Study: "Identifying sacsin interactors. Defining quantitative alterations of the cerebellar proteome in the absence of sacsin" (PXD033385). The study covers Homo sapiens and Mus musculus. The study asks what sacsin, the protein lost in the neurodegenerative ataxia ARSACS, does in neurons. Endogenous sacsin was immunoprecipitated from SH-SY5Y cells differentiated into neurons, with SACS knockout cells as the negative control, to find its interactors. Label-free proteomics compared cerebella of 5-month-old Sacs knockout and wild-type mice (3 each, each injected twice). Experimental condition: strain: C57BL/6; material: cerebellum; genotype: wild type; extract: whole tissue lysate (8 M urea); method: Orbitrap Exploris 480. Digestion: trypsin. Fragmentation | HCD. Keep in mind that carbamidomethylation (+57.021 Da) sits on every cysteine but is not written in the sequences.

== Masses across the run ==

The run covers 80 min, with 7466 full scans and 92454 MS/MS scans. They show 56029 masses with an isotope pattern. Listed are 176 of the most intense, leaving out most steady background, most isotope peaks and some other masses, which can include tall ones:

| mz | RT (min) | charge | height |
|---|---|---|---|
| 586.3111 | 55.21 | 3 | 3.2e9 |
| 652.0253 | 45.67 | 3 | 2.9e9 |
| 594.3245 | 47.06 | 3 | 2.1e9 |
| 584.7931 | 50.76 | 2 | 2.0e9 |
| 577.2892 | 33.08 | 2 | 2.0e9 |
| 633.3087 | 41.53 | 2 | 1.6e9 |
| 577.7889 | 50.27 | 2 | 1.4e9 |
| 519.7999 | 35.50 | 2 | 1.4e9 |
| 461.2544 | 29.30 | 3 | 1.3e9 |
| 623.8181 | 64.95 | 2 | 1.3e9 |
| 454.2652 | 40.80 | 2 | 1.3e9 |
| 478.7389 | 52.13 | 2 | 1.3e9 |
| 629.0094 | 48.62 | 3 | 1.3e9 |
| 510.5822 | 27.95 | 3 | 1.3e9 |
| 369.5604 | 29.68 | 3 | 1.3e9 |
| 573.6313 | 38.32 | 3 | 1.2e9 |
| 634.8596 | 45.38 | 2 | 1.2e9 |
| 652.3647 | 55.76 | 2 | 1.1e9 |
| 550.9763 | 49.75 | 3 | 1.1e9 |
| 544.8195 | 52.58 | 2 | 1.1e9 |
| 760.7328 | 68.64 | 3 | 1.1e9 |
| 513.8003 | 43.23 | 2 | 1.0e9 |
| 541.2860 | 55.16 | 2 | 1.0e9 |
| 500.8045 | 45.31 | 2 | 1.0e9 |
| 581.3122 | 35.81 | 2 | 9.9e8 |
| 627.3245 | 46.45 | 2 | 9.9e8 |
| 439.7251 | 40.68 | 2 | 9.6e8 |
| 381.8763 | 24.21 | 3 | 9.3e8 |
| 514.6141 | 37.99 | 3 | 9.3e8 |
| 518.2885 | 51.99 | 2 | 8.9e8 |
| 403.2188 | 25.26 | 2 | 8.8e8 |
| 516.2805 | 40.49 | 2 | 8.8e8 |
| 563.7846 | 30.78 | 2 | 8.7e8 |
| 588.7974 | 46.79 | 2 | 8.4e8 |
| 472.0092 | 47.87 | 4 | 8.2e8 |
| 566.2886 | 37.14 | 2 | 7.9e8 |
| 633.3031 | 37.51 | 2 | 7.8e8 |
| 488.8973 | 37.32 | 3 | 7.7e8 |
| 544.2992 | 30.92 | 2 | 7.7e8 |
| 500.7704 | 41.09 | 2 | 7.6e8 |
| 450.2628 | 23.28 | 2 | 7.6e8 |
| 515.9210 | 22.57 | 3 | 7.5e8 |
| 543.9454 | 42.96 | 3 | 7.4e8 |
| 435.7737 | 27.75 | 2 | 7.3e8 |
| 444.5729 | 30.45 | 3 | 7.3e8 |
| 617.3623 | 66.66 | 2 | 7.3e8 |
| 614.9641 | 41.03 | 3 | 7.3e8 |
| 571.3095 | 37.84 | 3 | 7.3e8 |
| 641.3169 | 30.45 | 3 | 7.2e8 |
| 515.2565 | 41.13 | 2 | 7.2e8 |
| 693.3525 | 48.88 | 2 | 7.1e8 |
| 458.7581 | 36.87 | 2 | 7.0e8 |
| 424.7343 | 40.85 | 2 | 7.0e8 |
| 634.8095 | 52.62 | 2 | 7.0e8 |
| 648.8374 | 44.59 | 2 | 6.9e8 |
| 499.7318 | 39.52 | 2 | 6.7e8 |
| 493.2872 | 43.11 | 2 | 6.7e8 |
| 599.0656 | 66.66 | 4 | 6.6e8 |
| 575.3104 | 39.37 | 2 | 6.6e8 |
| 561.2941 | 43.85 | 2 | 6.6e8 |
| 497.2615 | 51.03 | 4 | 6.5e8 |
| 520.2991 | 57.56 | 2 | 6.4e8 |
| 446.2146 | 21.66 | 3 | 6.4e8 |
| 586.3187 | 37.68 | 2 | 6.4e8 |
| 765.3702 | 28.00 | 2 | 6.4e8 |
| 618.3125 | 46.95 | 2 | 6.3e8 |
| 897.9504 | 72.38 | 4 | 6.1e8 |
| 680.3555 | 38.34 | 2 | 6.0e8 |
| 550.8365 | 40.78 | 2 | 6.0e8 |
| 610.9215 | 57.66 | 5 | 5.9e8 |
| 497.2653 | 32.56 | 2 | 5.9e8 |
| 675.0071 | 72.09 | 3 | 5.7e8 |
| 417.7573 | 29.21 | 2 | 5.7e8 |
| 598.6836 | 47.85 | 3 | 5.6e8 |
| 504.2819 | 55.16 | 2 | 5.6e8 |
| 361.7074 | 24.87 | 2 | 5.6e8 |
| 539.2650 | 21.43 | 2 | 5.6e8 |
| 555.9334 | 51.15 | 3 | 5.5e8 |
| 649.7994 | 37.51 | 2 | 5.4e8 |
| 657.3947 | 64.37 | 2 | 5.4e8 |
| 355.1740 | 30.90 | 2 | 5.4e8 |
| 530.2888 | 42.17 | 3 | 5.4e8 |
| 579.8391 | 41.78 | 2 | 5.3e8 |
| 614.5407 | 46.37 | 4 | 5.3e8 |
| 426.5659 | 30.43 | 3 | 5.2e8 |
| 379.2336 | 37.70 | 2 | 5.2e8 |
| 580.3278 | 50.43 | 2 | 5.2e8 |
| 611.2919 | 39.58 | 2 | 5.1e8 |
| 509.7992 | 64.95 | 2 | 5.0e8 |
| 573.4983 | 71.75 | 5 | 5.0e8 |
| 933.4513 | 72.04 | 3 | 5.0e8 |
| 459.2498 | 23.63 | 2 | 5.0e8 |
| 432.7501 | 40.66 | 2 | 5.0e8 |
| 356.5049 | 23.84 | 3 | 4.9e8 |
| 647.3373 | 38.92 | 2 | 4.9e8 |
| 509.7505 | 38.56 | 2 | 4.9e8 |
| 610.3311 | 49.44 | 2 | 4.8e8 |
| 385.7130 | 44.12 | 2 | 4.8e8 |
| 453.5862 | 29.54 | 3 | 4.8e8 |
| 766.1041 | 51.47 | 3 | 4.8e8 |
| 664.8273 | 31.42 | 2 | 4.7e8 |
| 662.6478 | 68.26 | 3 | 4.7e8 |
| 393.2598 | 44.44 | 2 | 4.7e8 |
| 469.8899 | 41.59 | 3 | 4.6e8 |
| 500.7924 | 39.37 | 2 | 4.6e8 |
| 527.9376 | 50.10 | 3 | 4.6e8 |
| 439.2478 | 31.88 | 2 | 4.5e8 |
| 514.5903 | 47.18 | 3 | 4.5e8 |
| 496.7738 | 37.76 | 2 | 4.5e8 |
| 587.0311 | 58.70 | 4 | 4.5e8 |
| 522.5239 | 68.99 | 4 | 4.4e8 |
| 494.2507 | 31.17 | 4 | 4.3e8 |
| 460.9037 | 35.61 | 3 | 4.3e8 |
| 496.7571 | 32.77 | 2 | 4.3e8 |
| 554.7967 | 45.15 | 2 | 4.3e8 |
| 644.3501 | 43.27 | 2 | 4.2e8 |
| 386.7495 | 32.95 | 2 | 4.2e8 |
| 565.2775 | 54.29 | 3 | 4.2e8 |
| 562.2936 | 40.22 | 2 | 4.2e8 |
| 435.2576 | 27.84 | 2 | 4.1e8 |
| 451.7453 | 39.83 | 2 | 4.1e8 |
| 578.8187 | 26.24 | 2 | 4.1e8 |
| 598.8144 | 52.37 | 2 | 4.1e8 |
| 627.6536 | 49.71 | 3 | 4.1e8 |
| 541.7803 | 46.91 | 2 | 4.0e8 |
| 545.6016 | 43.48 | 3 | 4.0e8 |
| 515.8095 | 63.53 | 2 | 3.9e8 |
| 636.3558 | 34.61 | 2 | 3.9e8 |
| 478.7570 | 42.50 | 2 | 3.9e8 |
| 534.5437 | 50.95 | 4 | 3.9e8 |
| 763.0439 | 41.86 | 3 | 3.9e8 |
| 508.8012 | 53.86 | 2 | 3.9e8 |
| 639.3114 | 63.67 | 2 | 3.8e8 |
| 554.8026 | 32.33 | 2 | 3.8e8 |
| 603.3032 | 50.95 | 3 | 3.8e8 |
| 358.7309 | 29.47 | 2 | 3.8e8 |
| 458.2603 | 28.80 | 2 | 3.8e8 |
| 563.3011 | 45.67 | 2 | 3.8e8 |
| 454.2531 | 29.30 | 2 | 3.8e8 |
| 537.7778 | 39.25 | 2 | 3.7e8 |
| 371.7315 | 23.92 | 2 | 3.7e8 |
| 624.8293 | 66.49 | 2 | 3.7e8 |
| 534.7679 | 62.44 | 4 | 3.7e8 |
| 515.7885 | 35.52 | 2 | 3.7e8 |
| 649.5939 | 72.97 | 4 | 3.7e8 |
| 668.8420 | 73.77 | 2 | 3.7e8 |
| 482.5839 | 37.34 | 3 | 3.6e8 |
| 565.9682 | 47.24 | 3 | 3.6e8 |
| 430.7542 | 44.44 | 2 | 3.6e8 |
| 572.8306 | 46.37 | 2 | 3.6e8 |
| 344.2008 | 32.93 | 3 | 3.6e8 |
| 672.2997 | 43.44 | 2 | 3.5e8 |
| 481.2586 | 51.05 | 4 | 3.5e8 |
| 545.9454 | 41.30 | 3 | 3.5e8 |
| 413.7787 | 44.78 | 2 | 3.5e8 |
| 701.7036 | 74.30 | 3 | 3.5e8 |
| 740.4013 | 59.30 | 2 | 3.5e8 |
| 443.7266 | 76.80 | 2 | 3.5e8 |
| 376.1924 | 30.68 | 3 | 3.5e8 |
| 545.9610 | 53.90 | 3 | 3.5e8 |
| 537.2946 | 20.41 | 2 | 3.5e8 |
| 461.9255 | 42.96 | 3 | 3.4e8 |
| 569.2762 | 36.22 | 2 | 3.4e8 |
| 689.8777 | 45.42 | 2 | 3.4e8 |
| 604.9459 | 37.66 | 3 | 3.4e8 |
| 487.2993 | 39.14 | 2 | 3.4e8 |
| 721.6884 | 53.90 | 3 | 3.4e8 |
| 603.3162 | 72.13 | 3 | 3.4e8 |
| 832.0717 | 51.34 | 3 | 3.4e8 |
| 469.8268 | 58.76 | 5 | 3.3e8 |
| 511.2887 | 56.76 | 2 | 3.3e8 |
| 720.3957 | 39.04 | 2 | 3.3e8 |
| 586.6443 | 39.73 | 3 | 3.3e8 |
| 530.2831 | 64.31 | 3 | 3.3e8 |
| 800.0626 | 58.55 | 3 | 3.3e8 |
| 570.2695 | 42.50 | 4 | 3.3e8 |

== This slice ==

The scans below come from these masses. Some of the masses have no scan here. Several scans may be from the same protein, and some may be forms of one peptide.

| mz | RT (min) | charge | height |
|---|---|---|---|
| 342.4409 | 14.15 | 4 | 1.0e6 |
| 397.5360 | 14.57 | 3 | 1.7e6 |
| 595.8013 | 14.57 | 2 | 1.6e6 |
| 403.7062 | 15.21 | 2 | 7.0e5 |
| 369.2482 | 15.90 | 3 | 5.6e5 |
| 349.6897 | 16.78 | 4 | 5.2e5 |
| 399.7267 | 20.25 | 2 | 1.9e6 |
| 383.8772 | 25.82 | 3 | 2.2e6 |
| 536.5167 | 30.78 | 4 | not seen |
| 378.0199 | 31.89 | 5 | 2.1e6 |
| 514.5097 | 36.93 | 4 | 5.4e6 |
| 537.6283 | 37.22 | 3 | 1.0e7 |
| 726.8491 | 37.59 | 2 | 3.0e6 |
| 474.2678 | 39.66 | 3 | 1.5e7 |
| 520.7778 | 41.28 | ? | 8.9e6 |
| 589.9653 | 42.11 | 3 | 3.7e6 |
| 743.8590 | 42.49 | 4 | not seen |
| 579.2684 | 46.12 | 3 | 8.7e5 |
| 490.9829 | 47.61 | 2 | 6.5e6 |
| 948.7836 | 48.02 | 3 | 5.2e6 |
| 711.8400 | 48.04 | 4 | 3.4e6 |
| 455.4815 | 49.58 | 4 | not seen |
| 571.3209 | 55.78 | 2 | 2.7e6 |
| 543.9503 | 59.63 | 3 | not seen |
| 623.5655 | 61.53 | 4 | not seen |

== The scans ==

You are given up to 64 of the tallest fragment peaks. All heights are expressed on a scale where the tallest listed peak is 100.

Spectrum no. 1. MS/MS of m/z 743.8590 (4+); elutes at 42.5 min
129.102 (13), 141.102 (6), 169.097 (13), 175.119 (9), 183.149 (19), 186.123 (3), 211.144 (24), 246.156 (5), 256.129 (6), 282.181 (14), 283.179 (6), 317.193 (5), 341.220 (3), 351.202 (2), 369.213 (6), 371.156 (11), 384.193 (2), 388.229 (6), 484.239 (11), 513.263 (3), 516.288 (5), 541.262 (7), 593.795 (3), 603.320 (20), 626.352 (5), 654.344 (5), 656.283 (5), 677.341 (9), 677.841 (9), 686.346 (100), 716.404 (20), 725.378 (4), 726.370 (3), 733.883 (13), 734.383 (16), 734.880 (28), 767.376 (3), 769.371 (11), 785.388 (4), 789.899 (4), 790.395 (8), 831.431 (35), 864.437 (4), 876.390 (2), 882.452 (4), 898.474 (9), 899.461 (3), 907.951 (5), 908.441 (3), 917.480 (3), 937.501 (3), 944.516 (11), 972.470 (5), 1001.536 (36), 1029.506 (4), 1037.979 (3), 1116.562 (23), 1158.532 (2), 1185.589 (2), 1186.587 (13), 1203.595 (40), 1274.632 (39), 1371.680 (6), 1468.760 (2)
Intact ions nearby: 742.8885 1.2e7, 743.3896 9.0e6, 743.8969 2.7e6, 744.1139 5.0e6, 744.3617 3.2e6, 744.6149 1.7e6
Peak labels: 917.48 -> y7 | 1186.59 -> y10 | 593.80 -> y10^2+ | 1371.68 -> y12 | 686.35 -> y12^2+ | 1468.76 -> y13 | 734.88 -> y13^2+ | 864.44 -> y15^2+ | 907.95 -> y16^2+ | 972.47 -> y17^2+ | 1037.98 -> y18^2+ | 186.12 -> b2 | 785.39 -> b7 | 898.47 -> b8 | 1029.51 -> b9 | 129.10 -> y1-18 | 899.46 -> y7-18 | 677.34 -> y12-18^2+ | 677.84 -> y12-17^2+ | 726.37 -> y13-17^2+ | 789.90 -> y14-18^2+ | 790.40 -> y14-17^2+ | 169.10 -> b2-17 | 767.38 -> b7-18 | 384.19 -> b7-18^2+
Top hit: KGQQQQSLMESMQPGKPGDWELEGRK
Chance of being right: 0.90
Protein: Rho guanine nucleotide exchange factor 33 (Arhgef33, Q8BW86)

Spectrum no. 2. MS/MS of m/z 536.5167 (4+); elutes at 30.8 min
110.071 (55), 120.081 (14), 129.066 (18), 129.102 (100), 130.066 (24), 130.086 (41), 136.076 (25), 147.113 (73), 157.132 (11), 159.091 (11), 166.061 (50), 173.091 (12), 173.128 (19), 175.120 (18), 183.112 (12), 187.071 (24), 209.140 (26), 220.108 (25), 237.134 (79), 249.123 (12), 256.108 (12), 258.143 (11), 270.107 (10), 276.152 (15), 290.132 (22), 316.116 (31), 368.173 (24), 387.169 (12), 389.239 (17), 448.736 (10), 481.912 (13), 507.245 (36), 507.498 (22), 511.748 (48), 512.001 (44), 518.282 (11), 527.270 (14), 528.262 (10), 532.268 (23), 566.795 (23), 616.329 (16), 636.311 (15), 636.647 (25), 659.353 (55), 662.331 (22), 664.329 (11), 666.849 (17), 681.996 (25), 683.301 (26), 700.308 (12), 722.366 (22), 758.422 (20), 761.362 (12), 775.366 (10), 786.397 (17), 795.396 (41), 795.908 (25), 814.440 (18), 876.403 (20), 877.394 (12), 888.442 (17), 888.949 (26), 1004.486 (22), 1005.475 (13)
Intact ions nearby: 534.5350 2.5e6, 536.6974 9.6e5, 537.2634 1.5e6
Peak labels: 147.11 -> y1 | 276.15 -> y2 | 389.24 -> y3 | 518.28 -> y4 | 761.36 -> y6 | 1004.49 -> y8 | 566.80 -> y9^2+ | 616.33 -> y10^2+ | 666.85 -> y11^2+ | 795.40 -> y13^2+ | 888.44 -> y14^2+ | 636.31 -> y15^3+ | 682.00 -> y16^3+ | 511.75 -> y16^4+ | 237.13 -> b2 | 368.17 -> b3 | 683.30 -> b5 | 129.10 -> y1-18 | 130.09 -> y1-17 | 258.14 -> y2-18 | 130.07 -> y2-17^2+ | 722.37 -> y12-17^2+ | 786.40 -> y13-18^2+ | 209.14 -> a2 | 110.07 -> immonium H | 159.09 -> immonium W | 512.00 -> y16^4+ 13C | 636.65 -> y15^3+ 13C | 888.95 -> y14^2+ 13C
Top hit: VHMWEQTVKKDENEIEK
Chance of being right: 0.99
Protein: Structural maintenance of chromosomes protein 1A (Smc1a, Q9CU62)

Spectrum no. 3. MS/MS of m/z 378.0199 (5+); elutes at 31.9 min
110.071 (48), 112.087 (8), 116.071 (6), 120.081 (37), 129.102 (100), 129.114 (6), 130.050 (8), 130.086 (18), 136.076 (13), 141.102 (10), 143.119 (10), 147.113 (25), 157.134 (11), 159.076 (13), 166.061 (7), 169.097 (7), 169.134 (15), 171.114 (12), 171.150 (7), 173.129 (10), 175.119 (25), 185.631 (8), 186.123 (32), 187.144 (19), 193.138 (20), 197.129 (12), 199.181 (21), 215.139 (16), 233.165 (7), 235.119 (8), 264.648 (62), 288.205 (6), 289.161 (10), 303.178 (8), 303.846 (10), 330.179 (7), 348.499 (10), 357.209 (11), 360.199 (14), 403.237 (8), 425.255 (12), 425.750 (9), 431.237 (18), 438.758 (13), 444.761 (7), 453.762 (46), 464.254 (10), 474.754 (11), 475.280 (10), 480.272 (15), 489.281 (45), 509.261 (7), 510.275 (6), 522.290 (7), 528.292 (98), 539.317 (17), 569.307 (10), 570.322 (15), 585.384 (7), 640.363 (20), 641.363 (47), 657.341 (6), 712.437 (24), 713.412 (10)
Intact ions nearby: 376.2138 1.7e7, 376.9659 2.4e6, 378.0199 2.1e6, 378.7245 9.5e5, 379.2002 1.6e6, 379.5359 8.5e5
Peak labels: 175.12 -> y1 | 289.16 -> y2 | 360.20 -> y3 | 431.24 -> y4 | 528.29 -> y5 | 264.65 -> y5^2+ | 713.41 -> y7 | 357.21 -> y7^2+ | 303.85 -> y9^3+ | 215.14 -> b2 | 186.12 -> b3^2+ | 712.44 -> b6 | 425.26 -> b7^2+ | 453.76 -> b8^2+ | 489.28 -> b9^2+ | 197.13 -> b2-18 | 444.76 -> b8-18^2+ | 480.27 -> b9-18^2+ | 187.14 -> a2 | 141.10 -> AP-28 internal | 169.10 -> AP internal | 110.07 -> immonium H | 112.09 -> immonium R-17 | 129.11 -> immonium R
Top hit: TLRDLIHGAPVGKPAANR
Chance of being right: 0.99
Protein: Structural maintenance of chromosomes protein 1A (Smc1a, Q9CU62)

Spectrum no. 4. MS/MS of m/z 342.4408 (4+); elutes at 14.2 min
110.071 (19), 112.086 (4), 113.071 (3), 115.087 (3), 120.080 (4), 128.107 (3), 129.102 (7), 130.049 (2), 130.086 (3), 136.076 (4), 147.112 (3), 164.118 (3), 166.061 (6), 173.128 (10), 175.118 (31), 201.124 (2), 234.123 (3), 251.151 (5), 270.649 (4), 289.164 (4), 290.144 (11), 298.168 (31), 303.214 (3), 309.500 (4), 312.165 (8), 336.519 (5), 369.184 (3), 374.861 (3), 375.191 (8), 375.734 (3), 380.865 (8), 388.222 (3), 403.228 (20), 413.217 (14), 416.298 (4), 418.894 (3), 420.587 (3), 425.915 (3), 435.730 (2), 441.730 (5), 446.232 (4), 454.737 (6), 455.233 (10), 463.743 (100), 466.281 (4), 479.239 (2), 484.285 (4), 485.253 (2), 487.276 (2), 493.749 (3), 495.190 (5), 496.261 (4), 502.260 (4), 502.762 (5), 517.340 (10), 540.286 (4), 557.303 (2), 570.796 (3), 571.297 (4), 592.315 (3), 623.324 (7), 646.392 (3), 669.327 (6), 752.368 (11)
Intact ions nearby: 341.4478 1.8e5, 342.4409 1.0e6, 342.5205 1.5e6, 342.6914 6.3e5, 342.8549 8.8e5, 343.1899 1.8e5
Peak labels: 147.11 -> y1 | 303.21 -> y2 | 416.30 -> y3 | 517.34 -> y4 | 646.39 -> y5 | 388.22 -> y6^2+ | 502.26 -> y9^2+ | 570.80 -> y10^2+ | 380.87 -> y10^3+ | 592.32 -> b6 | 129.10 -> y1-18 | 130.09 -> y1-17 | 493.75 -> y9-17^2+ | 110.07 -> immonium H | 112.09 -> immonium R-17 | 571.30 -> y10^2+ 13C
Top hit: LIHGGNEETLRK
Chance of being right: 0.90
Protein: Carnitine O-palmitoyltransferase 2, mitochondrial (Cpt2, P52825)

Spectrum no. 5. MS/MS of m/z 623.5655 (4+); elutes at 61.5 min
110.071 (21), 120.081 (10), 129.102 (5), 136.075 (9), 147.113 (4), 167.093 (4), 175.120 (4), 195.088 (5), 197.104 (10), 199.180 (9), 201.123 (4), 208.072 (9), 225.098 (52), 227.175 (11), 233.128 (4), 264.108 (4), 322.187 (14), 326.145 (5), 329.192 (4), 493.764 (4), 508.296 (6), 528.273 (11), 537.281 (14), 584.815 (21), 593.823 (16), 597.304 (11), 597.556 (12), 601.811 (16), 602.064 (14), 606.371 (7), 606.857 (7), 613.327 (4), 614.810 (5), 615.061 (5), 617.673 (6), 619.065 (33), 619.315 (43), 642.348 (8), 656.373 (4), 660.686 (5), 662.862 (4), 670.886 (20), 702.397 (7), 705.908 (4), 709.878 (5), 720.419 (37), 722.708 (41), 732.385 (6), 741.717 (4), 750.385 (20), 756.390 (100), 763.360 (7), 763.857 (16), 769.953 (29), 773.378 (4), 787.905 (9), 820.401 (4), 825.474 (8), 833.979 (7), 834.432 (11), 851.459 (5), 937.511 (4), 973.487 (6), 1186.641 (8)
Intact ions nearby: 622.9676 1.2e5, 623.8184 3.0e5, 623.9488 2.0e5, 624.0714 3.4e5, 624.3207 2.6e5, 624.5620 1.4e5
Peak labels: 175.12 -> y1 | 322.19 -> y2 | 851.46 -> y6 | 613.33 -> y9^2+ | 662.86 -> y10^2+ | 617.67 -> y15^3+ | 660.69 -> y16^3+ | 722.71 -> y18^3+ | 756.39 -> y19^3+ | 601.81 -> y20^4+ | 225.10 -> b2 | 326.15 -> b3 | 834.43 -> y6-17 | 197.10 -> a2 | 619.07 -> precursor-18^4+ | 619.32 -> precursor-17^4+ | 110.07 -> immonium H | 120.08 -> immonium F | 602.06 -> y20^4+ 13C
Top hit: SHTGEEAARDIVQFVPFREFR
Chance of being right: 0.90
Protein: Copine-2 (Cpne2, P59108)

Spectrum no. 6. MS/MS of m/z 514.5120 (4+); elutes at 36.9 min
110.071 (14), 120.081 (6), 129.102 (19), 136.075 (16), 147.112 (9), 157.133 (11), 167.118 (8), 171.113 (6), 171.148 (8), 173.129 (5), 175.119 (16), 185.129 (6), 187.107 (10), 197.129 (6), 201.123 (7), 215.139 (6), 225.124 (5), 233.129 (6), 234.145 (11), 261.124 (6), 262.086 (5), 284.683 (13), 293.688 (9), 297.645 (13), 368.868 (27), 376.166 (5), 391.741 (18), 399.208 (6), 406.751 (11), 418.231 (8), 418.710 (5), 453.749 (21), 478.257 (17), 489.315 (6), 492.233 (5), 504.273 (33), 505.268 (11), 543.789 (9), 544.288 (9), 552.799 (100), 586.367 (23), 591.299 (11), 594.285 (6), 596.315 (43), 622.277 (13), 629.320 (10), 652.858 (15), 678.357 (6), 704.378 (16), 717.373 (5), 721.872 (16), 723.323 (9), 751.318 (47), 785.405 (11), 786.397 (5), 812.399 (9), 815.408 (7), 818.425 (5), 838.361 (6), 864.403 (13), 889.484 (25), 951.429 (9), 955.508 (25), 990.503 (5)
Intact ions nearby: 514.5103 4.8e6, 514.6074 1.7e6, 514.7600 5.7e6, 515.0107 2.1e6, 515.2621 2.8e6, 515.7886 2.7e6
Peak labels: 175.12 -> y1 | 418.23 -> y7^2+ | 453.75 -> y8^2+ | 504.27 -> y9^2+ | 552.80 -> y10^2+ | 368.87 -> y10^3+ | 596.32 -> y11^2+ | 652.86 -> y12^2+ | 717.37 -> y13^2+ | 622.28 -> b5 | 751.32 -> b6 | 376.17 -> b6^2+ | 864.40 -> b7 | 951.43 -> b8 | 818.43 -> y7-17 | 990.50 -> y9-17 | 543.79 -> y10-18^2+ | 544.29 -> y10-17^2+ | 594.29 -> a5 | 723.32 -> a6 | 173.13 -> LS-28 internal | 201.12 -> LS internal | 120.08 -> immonium F | 136.08 -> immonium Y
Top hit: MRNGYELSPTAAANFTRR
Chance of being right: 0.90
Protein: Proteasome subunit beta type-2 (Psmb2, Q9R1P3)

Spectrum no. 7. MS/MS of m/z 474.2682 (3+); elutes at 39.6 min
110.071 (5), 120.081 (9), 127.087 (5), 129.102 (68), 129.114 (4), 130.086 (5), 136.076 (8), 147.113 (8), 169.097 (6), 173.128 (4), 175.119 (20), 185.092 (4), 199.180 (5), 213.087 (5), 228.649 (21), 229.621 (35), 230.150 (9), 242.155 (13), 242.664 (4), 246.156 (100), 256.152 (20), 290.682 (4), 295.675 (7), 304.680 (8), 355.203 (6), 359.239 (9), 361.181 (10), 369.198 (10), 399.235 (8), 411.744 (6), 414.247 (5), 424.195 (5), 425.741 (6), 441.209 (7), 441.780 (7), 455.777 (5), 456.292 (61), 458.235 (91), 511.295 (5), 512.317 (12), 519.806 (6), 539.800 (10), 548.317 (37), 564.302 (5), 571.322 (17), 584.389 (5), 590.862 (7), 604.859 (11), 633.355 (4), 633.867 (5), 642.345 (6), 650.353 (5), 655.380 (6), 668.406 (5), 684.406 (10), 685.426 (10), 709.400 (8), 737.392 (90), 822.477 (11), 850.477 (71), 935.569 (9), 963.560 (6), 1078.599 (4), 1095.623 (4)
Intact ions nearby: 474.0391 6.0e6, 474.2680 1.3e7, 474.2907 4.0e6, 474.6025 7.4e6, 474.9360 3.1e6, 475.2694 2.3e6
Peak labels: 175.12 -> y1 | 246.16 -> y2 | 361.18 -> y3 | 458.24 -> y4 | 229.62 -> y4^2+ | 571.32 -> y5 | 684.41 -> y6 | 414.25 -> b4 | 511.30 -> b5 | 256.15 -> b5^2+ | 304.68 -> b6^2+ | 737.39 -> b7 | 369.20 -> b7^2+ | 850.48 -> b8 | 425.74 -> b8^2+ | 963.56 -> b9 | 441.21 -> y4-17 | 295.68 -> b6-18^2+ | 173.13 -> a2 | 709.40 -> a7 | 822.48 -> a8 | 935.57 -> a9 | 185.09 -> PD-28 internal | 213.09 -> PD internal | 129.11 -> immonium R
Top hit: SLRGPPELLPDAR
Chance of being right: 0.99
Protein: Rho guanine nucleotide exchange factor 33 (Arhgef33, Q8BW86)

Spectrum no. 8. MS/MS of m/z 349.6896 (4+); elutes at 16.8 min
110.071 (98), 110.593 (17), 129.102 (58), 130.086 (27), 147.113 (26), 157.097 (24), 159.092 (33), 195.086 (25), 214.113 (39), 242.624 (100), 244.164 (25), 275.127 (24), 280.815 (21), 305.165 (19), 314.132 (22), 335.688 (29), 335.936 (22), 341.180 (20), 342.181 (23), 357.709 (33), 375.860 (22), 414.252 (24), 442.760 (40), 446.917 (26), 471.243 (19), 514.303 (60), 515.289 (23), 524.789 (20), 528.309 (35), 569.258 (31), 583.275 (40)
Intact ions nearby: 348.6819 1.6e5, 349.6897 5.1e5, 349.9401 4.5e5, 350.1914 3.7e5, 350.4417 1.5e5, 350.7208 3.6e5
Peak labels: 147.11 -> y1 | 244.16 -> y2 | 357.71 -> y5^2+ | 414.25 -> y6^2+ | 442.76 -> y7^2+ | 446.92 -> y11^3+ | 195.09 -> b2 | 569.26 -> b6 | 342.18 -> b9^3+ | 129.10 -> y1-18 | 130.09 -> y1-17 | 314.13 -> b3-18 | 275.13 -> HH internal | 110.07 -> immonium H | 159.09 -> immonium W
Top hit: GHHT(-h2o)PGLWRQPK
Chance of being right: 0.80
Other possibilities: another sequence or form, probability 0.20
Protein: Rho guanine nucleotide exchange factor 33 (Arhgef33, Q8BW86), if the peptide is right

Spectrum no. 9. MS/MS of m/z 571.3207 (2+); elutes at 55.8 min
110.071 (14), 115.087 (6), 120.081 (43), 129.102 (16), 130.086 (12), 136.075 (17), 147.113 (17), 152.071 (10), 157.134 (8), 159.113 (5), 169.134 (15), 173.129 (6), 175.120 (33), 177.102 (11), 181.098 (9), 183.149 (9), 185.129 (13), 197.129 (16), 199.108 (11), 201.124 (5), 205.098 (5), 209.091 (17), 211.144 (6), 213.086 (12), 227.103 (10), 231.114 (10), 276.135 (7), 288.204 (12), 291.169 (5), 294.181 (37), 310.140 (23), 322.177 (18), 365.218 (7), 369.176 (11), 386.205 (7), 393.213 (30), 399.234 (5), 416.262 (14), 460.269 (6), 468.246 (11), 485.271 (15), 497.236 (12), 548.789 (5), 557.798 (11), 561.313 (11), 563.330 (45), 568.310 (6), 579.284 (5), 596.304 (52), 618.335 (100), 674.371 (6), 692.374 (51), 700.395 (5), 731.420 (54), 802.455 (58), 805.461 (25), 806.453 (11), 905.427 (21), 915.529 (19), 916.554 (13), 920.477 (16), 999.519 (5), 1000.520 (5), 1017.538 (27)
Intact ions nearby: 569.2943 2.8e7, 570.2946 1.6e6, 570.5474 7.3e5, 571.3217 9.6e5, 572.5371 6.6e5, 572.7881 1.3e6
Peak labels: 175.12 -> y1 | 460.27 -> y3 | 561.31 -> y4 | 618.34 -> y5 | 731.42 -> y6 | 802.46 -> y7 | 915.53 -> y8 | 227.10 -> b2 | 209.09 -> b2-18 | 322.18 -> b3-18 | 393.21 -> b4-18 | 199.11 -> a2
Top hit: EPIALGTWVR
Chance of being right: 0.99
Protein: Agrin (Agrn, A2ASQ1)
Looks chimeric with: VPVGDQPPDIEFQIR/3 at m/z 570.63, with 197.13 -> b2 | 288.20 -> y2 | 416.26 -> y3 | 468.25 -> b5 | 563.33 -> y4 | 596.30 -> b6 | 692.37 -> y5 | 805.46 -> y6 | 1017.54 -> y8

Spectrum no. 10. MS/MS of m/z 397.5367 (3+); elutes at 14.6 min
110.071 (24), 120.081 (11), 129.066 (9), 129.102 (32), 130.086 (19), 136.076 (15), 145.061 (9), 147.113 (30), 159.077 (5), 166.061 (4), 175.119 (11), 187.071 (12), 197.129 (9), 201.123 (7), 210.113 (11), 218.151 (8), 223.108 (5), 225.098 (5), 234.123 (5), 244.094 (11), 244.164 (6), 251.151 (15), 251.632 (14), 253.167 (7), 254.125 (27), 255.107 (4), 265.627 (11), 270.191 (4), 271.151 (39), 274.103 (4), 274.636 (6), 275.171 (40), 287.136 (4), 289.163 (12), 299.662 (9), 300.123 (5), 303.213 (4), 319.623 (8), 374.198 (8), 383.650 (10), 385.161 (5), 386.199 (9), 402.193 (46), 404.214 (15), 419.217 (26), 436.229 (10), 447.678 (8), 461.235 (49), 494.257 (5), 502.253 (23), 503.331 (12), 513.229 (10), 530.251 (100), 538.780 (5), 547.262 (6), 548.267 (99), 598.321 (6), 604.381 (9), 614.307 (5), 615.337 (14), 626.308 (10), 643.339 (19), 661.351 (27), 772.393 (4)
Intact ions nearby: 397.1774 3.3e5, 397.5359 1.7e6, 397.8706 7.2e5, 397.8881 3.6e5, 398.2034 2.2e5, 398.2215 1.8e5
Peak labels: 147.11 -> y1 | 218.15 -> y2 | 275.17 -> y3 | 404.21 -> y4 | 461.24 -> y5 | 548.27 -> y6 | 274.64 -> y6^2+ | 661.35 -> y7 | 538.78 -> y10^2+ | 271.15 -> b2 | 402.19 -> b3 | 530.25 -> b4 | 265.63 -> b4^2+ | 643.34 -> b5 | 129.10 -> y1-18 | 130.09 -> y1-17 | 201.12 -> y2-17 | 386.20 -> y4-18 | 254.13 -> b2-17 | 385.16 -> b3-17 | 513.23 -> b4-17 | 626.31 -> b5-17 | 374.20 -> a3 | 502.25 -> a4 | 615.34 -> a5 | 129.07 -> GA internal | 145.06 -> SG internal | 159.08 -> GE-28 internal | 187.07 -> GE internal | 244.09 -> GEG internal | 274.10 -> SGE internal
Top hit: NRMQLSGEGAK
Chance of being right: 0.99
Protein: Mitochondrial 2-oxoglutarate/malate carrier protein (Slc25a11, Q9CR62)

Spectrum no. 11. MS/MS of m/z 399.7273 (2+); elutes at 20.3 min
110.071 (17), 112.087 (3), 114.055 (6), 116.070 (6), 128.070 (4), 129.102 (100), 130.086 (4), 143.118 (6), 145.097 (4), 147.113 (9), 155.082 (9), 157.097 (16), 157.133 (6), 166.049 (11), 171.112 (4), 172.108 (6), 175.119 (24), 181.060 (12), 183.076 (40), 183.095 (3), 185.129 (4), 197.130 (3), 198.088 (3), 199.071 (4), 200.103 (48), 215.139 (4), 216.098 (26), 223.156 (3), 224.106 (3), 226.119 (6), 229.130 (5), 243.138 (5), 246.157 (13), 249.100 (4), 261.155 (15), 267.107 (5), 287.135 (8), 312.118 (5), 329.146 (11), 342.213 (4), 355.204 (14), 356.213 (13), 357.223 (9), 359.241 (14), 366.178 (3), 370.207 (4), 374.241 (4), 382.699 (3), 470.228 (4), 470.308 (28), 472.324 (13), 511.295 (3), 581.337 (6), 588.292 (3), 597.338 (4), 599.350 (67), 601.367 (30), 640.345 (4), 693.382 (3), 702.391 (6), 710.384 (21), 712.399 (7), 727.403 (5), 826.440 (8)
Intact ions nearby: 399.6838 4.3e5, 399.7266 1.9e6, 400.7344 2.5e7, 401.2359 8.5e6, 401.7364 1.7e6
Peak labels: nothing assigned
Top hit: unassigned

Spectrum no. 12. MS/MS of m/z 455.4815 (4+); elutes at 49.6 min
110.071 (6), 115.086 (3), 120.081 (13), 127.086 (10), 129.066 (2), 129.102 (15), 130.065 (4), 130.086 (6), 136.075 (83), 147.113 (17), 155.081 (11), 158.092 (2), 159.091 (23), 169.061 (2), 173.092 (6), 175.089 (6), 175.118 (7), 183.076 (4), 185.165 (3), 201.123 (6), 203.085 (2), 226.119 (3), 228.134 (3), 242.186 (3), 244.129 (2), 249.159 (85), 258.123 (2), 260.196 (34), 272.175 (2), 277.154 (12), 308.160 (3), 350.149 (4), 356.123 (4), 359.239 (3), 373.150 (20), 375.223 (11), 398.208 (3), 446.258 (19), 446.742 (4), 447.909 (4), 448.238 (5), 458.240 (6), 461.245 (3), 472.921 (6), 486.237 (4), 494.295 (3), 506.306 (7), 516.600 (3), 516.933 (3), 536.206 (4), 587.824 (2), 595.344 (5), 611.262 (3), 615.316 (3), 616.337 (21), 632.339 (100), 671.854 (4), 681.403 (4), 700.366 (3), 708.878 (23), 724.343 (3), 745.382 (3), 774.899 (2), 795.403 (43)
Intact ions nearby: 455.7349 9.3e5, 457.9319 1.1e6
Peak labels: 175.12 -> y1 | 359.24 -> y3 | 506.31 -> y4 | 587.82 -> y9^2+ | 616.34 -> y10^2+ | 708.88 -> y12^2+ | 472.92 -> y12^3+ | 516.60 -> y13^3+ | 158.09 -> y1-17 | 671.85 -> y11-17^2+ | 700.37 -> y12-17^2+ | 183.08 -> b2-18 | 173.09 -> a2 | 244.13 -> a3 | 110.07 -> immonium H | 120.08 -> immonium F | 516.93 -> y13^3+ 13C
Top hit: EAAMGQGFDRHLFALR
Chance of being right: 0.90
Protein: Carnitine O-palmitoyltransferase 2, mitochondrial (Cpt2, P52825)
Looks chimeric with: LYWADLK/2 at m/z 454.75, with 147.11 -> y1 | 260.20 -> y2 | 277.15 -> b2 | 375.22 -> y3 | 446.26 -> y4 | 632.34 -> y5 | 795.40 -> y6

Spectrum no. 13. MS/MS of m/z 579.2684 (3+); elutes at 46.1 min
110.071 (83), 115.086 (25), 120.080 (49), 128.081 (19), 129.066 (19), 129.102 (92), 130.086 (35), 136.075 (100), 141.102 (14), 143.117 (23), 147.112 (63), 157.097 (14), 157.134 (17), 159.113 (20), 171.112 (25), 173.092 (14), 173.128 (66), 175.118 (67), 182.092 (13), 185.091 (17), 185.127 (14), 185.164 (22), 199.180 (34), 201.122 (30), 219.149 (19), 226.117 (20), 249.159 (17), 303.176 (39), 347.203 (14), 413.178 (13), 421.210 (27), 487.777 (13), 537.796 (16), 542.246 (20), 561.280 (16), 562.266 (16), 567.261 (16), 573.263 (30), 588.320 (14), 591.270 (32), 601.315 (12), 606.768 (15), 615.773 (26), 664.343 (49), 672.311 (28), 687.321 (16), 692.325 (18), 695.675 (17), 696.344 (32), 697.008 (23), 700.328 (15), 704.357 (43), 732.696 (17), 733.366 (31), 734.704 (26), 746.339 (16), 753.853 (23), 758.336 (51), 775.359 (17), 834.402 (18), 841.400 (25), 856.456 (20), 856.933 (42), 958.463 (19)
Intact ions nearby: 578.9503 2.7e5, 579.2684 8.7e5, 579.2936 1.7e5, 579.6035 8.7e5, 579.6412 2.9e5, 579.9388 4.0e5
Peak labels: 175.12 -> y1 | 347.20 -> y3 | 591.27 -> y5 | 704.36 -> y6 | 841.40 -> y7 | 421.21 -> y7^2+ | 615.77 -> y10^2+ | 672.31 -> y11^2+ | 753.85 -> y12^2+ | 573.26 -> b9^2+ | 687.32 -> y6-17 | 542.25 -> y9-18^2+ | 606.77 -> y10-18^2+ | 746.34 -> b6-18 | 110.07 -> immonium H | 136.08 -> immonium Y
Top hit: QTYLEEMHLEDATR
Chance of being right: 0.99
Protein: Rho guanine nucleotide exchange factor 33 (Arhgef33, Q8BW86)

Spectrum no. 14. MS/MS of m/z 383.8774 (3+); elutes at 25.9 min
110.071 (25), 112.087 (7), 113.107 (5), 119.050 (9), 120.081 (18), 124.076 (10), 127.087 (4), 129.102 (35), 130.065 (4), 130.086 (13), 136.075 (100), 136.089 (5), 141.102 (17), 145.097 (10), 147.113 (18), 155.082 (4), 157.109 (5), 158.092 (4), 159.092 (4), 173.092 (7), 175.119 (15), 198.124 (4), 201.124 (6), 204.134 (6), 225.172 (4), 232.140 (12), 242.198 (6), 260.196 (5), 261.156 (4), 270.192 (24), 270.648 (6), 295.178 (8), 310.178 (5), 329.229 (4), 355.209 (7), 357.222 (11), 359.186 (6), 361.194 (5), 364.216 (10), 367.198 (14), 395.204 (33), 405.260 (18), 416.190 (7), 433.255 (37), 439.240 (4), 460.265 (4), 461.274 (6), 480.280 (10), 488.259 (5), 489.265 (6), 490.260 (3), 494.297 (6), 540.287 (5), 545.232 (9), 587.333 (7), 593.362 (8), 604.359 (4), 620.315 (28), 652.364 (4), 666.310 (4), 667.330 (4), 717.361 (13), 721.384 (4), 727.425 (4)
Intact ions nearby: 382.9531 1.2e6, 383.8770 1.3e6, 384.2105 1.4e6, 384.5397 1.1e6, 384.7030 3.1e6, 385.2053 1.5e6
Peak labels: 175.12 -> y1 | 232.14 -> y2 | 395.20 -> y3 | 620.32 -> y6 | 717.36 -> y7 | 359.19 -> y7^2+ | 270.19 -> b2 | 433.26 -> b3 | 587.33 -> b5 | 488.26 -> b9^2+ | 157.11 -> y1-18 | 158.09 -> y1-17 | 127.09 -> b2-17^2+ | 242.20 -> a2 | 405.26 -> a3 | 155.08 -> PG internal | 112.09 -> immonium R-17 | 136.08 -> immonium Y
Top hit: RLYPGS(-h2o)VYGR
Chance of being right: 0.85
Other possibilities: another sequence or form, probability 0.15
Protein: Structural maintenance of chromosomes protein 1A (Smc1a, Q9CU62)

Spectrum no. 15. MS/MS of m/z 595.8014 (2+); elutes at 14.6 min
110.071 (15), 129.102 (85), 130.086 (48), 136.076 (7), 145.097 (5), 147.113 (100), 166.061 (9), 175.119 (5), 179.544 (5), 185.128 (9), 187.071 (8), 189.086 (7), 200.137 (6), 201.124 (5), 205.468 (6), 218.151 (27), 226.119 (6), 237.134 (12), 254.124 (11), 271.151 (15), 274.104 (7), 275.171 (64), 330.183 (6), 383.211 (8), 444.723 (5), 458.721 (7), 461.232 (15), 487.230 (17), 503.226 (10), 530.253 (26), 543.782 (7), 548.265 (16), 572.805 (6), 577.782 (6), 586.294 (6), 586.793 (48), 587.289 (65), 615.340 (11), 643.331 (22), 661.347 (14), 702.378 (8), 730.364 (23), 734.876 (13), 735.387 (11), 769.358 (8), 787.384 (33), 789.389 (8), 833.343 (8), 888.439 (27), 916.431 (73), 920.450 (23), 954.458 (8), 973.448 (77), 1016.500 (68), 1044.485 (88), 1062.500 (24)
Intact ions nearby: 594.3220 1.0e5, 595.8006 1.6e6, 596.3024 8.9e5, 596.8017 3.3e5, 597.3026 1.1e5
The same neutral mass as scan 10, at another charge and at about the same time. Recurring here: scan 10's b4, b5, y1, y2, y3, y5, y6 and y7.
Peak labels: 147.11 -> y1 | 218.15 -> y2 | 275.17 -> y3 | 461.23 -> y5 | 548.27 -> y6 | 661.35 -> y7 | 920.45 -> y9 | 271.15 -> b2 | 530.25 -> b4 | 643.33 -> b5 | 730.36 -> b6 | 787.38 -> b7 | 916.43 -> b8 | 458.72 -> b8^2+ | 973.45 -> b9 | 487.23 -> b9^2+ | 1044.49 -> b10 | 129.10 -> y1-18 | 130.09 -> y1-17 | 200.14 -> y2-18 | 201.12 -> y2-17 | 254.12 -> b2-17 | 615.34 -> a5 | 888.44 -> a8 | 586.79 -> precursor-18^2+ | 587.29 -> precursor-17^2+ | 187.07 -> GE internal | 274.10 -> SGE internal
Top hit: NRMQLSGEGAK
Chance of being right: 0.99
Protein: Mitochondrial 2-oxoglutarate/malate carrier protein (Slc25a11, Q9CR62)

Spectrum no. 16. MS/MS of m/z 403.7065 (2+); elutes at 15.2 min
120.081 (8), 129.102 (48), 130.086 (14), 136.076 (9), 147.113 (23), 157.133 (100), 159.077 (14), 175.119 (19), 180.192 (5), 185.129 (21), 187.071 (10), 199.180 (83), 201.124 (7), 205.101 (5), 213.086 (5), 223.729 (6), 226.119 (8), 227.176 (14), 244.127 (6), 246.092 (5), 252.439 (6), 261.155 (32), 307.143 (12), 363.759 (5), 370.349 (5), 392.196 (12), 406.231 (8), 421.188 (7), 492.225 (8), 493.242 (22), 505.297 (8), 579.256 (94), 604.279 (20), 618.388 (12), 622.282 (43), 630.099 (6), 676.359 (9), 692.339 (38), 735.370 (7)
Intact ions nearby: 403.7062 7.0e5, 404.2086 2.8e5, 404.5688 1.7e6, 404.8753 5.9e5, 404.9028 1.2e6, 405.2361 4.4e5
Peak labels: 147.11 -> y1 | 261.16 -> y2 | 392.20 -> y3 | 493.24 -> y4 | 622.28 -> y5 | 735.37 -> y6 | 185.13 -> b2 | 129.10 -> y1-18 | 130.09 -> y1-17 | 244.13 -> y2-17 | 604.28 -> y5-18 | 157.13 -> a2
Top hit: ALETMNK
Chance of being right: 0.99
Protein: Myelin expression factor 2 (Myef2, Q8C854)

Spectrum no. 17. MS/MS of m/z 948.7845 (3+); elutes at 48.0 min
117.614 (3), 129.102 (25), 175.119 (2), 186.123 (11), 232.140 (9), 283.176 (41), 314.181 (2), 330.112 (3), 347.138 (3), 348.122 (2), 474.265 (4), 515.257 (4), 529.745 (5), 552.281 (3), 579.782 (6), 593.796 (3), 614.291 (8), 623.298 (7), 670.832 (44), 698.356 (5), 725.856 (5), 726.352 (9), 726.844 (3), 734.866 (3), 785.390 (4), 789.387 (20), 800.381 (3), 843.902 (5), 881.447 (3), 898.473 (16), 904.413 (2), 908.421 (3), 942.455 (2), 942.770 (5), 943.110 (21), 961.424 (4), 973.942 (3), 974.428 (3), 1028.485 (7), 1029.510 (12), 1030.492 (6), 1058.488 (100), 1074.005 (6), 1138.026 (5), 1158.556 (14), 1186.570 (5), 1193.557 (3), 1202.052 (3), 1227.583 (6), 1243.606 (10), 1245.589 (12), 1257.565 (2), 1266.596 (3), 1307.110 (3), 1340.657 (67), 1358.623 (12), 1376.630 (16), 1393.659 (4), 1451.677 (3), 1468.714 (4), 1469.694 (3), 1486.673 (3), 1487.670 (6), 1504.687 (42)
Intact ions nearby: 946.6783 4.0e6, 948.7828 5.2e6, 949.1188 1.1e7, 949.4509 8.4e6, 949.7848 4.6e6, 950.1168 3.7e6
Against scan 1, the neutral mass is about 128.08 Da lighter. The peaks in common include scan 1's b2, b7, b8 and b9. Moved by the same mass, divided by the ion's charge: that scan's y7 to 789.39 (y6 here), y10 to 1058.49 (y9 here), y10^2+ to 529.75 (y9^2+ here), y12 to 1243.61 (y11 here), y13 to 1340.66 (y12 here).
Peak labels: 175.12 -> y1 | 232.14 -> y2 | 474.27 -> y4 | 789.39 -> y6 | 904.41 -> y7 | 1058.49 -> y9 | 529.75 -> y9^2+ | 593.80 -> y10^2+ | 1243.61 -> y11 | 1340.66 -> y12 | 670.83 -> y12^2+ | 1468.71 -> y13 | 734.87 -> y13^2+ | 800.38 -> y14^2+ | 843.90 -> y15^2+ | 908.42 -> y16^2+ | 973.94 -> y17^2+ | 1074.01 -> y19^2+ | 1138.03 -> y20^2+ | 1202.05 -> y21^2+ | 1358.62 -> y24^2+ | 186.12 -> b2 | 314.18 -> b3 | 698.36 -> b6 | 785.39 -> b7 | 898.47 -> b8 | 1029.51 -> b9 | 515.26 -> b9^2+ | 1158.56 -> b10 | 579.78 -> b10^2+ | 1245.59 -> b11 | 623.30 -> b11^2+ | 1376.63 -> b12 | 1504.69 -> b13 | 942.46 -> b17^2+ | 1028.49 -> b19^2+ | 1307.11 -> b23^2+ | 1451.68 -> y13-17 | 725.86 -> y13-18^2+ | 726.35 -> y13-17^2+ | 1257.57 -> y22-17^2+ | 881.45 -> b8-17 | 1227.58 -> b11-18 | 614.29 -> b11-18^2+ | 1486.67 -> b13-18 | 1487.67 -> b13-17 | 943.11 -> precursor-17^3+ | 283.18 -> PGK internal | 330.11 -> MES-18 internal | 347.14 -> SMQ internal | 348.12 -> MES internal | 552.28 -> PGKPGD internal
Top hit: KGQQQQSLMESMQPGKPGDWELEGR
Chance of being right: 0.99
Protein: Rho guanine nucleotide exchange factor 33 (Arhgef33, Q8BW86)

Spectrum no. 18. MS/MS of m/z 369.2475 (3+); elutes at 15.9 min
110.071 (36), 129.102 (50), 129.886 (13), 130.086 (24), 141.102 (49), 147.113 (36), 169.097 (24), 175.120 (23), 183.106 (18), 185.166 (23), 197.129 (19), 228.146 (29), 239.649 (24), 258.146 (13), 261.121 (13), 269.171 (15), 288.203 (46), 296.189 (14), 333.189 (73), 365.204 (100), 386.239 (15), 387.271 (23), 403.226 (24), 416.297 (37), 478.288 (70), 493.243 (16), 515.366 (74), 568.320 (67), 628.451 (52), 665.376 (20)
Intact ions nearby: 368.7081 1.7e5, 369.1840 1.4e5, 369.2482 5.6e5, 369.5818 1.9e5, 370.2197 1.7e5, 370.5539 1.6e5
Peak labels: 147.11 -> y1 | 416.30 -> y3 | 515.37 -> y4 | 628.45 -> y5 | 228.15 -> b2 | 365.20 -> b3 | 183.11 -> b3^2+ | 478.29 -> b4 | 239.65 -> b4^2+ | 296.19 -> b5^2+ | 129.10 -> y1-18 | 130.09 -> y1-17 | 110.07 -> immonium H
Top hit: ARHLLVLRK
Chance of being right: 0.99
Protein: Carnitine O-palmitoyltransferase 2, mitochondrial (Cpt2, P52825)

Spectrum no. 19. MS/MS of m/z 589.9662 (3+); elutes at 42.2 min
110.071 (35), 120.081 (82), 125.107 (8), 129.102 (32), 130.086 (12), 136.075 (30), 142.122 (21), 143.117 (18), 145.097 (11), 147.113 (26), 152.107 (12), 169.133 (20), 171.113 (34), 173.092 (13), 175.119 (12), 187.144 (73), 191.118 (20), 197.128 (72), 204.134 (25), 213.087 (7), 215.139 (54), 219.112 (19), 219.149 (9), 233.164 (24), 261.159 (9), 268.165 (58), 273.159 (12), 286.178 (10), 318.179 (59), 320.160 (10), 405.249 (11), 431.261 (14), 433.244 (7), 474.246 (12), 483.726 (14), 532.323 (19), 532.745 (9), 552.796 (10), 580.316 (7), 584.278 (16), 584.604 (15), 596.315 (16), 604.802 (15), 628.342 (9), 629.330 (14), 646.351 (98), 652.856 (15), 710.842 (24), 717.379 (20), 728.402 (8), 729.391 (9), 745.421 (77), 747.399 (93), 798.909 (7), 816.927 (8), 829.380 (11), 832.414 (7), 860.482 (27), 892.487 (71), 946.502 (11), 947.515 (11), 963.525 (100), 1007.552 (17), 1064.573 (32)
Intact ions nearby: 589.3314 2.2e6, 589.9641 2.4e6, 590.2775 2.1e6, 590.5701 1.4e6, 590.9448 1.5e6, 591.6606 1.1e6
Relative to scan 6, the neutral mass is about 287.14 Da lighter. Recurring here: that scan's y1, y10^2+, y11^2+, y12^2+ and y13^2+.
Peak labels: 175.12 -> y1 | 552.80 -> y10^2+ | 596.32 -> y11^2+ | 652.86 -> y12^2+ | 717.38 -> y13^2+ | 798.91 -> y14^2+ | 120.08 -> immonium F | 136.08 -> immonium Y
Top hit: NGYELSPTAAANFTRR
Chance of being right: 0.90
Protein: Proteasome subunit beta type-2 (Psmb2, Q9R1P3)

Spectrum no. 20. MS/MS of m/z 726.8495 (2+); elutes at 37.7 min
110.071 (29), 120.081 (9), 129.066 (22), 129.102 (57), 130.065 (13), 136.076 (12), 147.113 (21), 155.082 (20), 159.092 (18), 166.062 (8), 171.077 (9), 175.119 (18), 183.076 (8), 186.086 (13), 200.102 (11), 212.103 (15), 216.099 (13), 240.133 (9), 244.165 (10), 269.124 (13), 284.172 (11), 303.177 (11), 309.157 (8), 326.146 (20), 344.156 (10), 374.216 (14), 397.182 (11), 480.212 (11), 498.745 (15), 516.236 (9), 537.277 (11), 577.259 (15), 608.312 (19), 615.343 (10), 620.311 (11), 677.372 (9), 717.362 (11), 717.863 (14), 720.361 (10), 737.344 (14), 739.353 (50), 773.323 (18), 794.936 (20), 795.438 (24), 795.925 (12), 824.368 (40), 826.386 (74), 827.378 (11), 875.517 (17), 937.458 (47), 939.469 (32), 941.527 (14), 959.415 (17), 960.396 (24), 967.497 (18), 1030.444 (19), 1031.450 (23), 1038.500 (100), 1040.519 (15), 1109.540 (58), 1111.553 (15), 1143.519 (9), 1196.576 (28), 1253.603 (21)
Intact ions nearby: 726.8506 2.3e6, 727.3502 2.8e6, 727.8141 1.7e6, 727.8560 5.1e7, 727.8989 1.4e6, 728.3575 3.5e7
Peak labels: 175.12 -> y1 | 303.18 -> y3 | 374.22 -> y4 | 537.28 -> y5 | 608.31 -> y6 | 824.37 -> y8 | 937.46 -> y9 | 1038.50 -> y10 | 1109.54 -> y11 | 1196.58 -> y12 | 1253.60 -> y13 | 129.07 -> b2 | 200.10 -> b3 | 344.16 -> b5 | 516.24 -> b7 | 326.15 -> b5-18 | 397.18 -> b6-18 | 827.38 -> b10-18 | 186.09 -> GAG internal | 216.10 -> AGS internal | 136.08 -> immonium Y
Top hit: AGAGSATLS(-h2o)M(ox)AYAGAR
Chance of being right: 0.90
Protein: Malate dehydrogenase, mitochondrial (Mdh2, P08249)

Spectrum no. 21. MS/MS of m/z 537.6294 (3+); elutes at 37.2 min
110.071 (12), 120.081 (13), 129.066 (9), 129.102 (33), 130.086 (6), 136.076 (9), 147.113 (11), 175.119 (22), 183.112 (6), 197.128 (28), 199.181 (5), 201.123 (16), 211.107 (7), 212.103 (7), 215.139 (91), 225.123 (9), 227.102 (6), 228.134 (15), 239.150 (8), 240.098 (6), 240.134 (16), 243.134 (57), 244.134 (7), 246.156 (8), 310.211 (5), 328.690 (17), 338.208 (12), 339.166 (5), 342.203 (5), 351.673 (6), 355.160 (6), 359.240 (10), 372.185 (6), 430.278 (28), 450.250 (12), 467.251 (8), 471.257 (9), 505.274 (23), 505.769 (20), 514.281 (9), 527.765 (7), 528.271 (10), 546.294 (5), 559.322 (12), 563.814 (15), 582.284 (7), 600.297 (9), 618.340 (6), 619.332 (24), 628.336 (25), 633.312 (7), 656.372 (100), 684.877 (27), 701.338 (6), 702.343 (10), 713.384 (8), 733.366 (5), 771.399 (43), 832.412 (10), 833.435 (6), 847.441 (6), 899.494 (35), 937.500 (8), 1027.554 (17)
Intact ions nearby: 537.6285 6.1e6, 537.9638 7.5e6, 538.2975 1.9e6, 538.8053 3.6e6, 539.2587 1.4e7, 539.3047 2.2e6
Peak labels: 175.12 -> y1 | 246.16 -> y2 | 359.24 -> y3 | 430.28 -> y4 | 559.32 -> y5 | 656.37 -> y6 | 328.69 -> y6^2+ | 771.40 -> y7 | 899.49 -> y8 | 450.25 -> y8^2+ | 1027.55 -> y9 | 514.28 -> y9^2+ | 563.81 -> y10^2+ | 628.34 -> y11^2+ | 684.88 -> y12^2+ | 243.13 -> b2 | 505.27 -> y9-18^2+ | 505.77 -> y9-17^2+ | 619.33 -> y11-18^2+ | 225.12 -> b2-18 | 338.21 -> b3-18 | 467.25 -> b4-18 | 937.50 -> b8-18 | 215.14 -> a2 | 227.10 -> PE internal | 228.13 -> VQ internal | 342.20 -> IEV internal | 372.19 -> QKD internal | 471.26 -> VQKD internal
Top hit: EIIEVQKDPEALAR
Chance of being right: 0.99
Protein: DCC-interacting protein 13-beta (Appl2, Q8K3G9)

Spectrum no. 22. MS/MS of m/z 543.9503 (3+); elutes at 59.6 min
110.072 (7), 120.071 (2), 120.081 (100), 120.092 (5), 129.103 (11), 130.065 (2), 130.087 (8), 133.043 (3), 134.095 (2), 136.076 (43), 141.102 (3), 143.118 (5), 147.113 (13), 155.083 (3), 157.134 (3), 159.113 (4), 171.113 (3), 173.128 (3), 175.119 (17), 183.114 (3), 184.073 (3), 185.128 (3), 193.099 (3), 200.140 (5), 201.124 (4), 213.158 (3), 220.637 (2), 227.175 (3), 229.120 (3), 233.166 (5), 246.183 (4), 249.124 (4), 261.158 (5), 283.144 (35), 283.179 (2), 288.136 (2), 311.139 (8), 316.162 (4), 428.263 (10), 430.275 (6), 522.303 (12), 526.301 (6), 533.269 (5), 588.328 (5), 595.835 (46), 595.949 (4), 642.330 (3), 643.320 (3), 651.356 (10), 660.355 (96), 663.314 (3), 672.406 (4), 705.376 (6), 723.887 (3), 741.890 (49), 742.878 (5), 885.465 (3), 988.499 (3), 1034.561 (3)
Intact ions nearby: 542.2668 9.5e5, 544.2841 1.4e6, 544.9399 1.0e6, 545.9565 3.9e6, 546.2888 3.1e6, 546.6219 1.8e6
Peak labels: 175.12 -> y1 | 430.28 -> y4 | 672.41 -> y6 | 522.30 -> y9^2+ | 595.84 -> y10^2+ | 660.36 -> y11^2+ | 741.89 -> y12^2+ | 311.14 -> b2 | 651.36 -> y11-18^2+ | 663.31 -> b11-17^2+ | 283.14 -> a2 | 157.13 -> AL-28 internal | 185.13 -> AL internal | 120.08 -> immonium F | 136.08 -> immonium Y
Top hit: FYEFSQRLEAALR
Chance of being right: 0.99
Protein: CYFIP-related Rac1 interactor B (Cyrib, Q921M7)

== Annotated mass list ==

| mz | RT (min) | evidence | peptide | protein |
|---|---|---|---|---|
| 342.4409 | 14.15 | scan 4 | LIHGGNEETLRK | Cpt2 |
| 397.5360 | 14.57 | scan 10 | NRMQLSGEGAK | Slc25a11 |
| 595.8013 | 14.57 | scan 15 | NRMQLSGEGAK | Slc25a11 |
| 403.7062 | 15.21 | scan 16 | ALETMNK | Myef2 |
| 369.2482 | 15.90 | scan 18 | ARHLLVLRK | Cpt2 |
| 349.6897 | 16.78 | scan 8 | GHHT(-h2o)PGLWRQPK (uncertain) | Arhgef33, if the peptide is right |
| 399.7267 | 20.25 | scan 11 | unknown | - |
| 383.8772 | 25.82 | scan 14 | RLYPGS(-h2o)VYGR | Smc1a |
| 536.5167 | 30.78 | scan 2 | VHMWEQTVKKDENEIEK | Smc1a |
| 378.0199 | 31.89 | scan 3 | TLRDLIHGAPVGKPAANR | Smc1a |
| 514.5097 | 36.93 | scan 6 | MRNGYELSPTAAANFTRR | Psmb2 |
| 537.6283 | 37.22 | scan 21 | EIIEVQKDPEALAR | Appl2 |
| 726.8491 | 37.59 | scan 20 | AGAGSATLS(-h2o)M(ox)AYAGAR | Mdh2 |
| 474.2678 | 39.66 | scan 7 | SLRGPPELLPDAR | Arhgef33 |
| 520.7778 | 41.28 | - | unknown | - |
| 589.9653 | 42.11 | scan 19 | NGYELSPTAAANFTRR | Psmb2 |
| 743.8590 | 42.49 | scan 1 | KGQQQQSLMESMQPGKPGDWELEGRK | Arhgef33 |
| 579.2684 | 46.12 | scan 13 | QTYLEEMHLEDATR | Arhgef33 |
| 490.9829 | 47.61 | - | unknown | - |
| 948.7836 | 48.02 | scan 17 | KGQQQQSLMESMQPGKPGDWELEGR | Arhgef33 |
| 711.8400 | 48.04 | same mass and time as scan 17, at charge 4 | KGQQQQSLMESMQPGKPGDWELEGR | Arhgef33 |
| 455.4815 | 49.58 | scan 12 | EAAMGQGFDRHLFALR | Cpt2 |
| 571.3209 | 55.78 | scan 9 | EPIALGTWVR | Agrn |
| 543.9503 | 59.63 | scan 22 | FYEFSQRLEAALR | Cyrib |
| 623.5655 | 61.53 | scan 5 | SHTGEEAARDIVQFVPFREFR | Cpne2 |

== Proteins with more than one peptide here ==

- Scans 1, 7, 13 and 17: 4 peptides of Rho guanine nucleotide exchange factor 33 (Arhgef33, Q8BW86). These scans cover residues 528-553, 602-614 and 783-796 of its 850 residues. Scan 8 may belong here too.
- Scans 2, 3 and 14: 3 peptides of Structural maintenance of chromosomes protein 1A (Smc1a, Q9CU62). These scans cover residues 60-77, 509-518 and 835-851 of its 1233 residues.
- Scans 4, 12 and 18: 3 peptides of Carnitine O-palmitoyltransferase 2, mitochondrial (Cpt2, P52825). These scans cover residues 240-248, 306-317 and 545-560 of its 658 residues.
- Scans 6 and 19: 2 peptides of Proteasome subunit beta type-2 (Psmb2, Q9R1P3). These scans cover residues 69-86 of its 201 residues.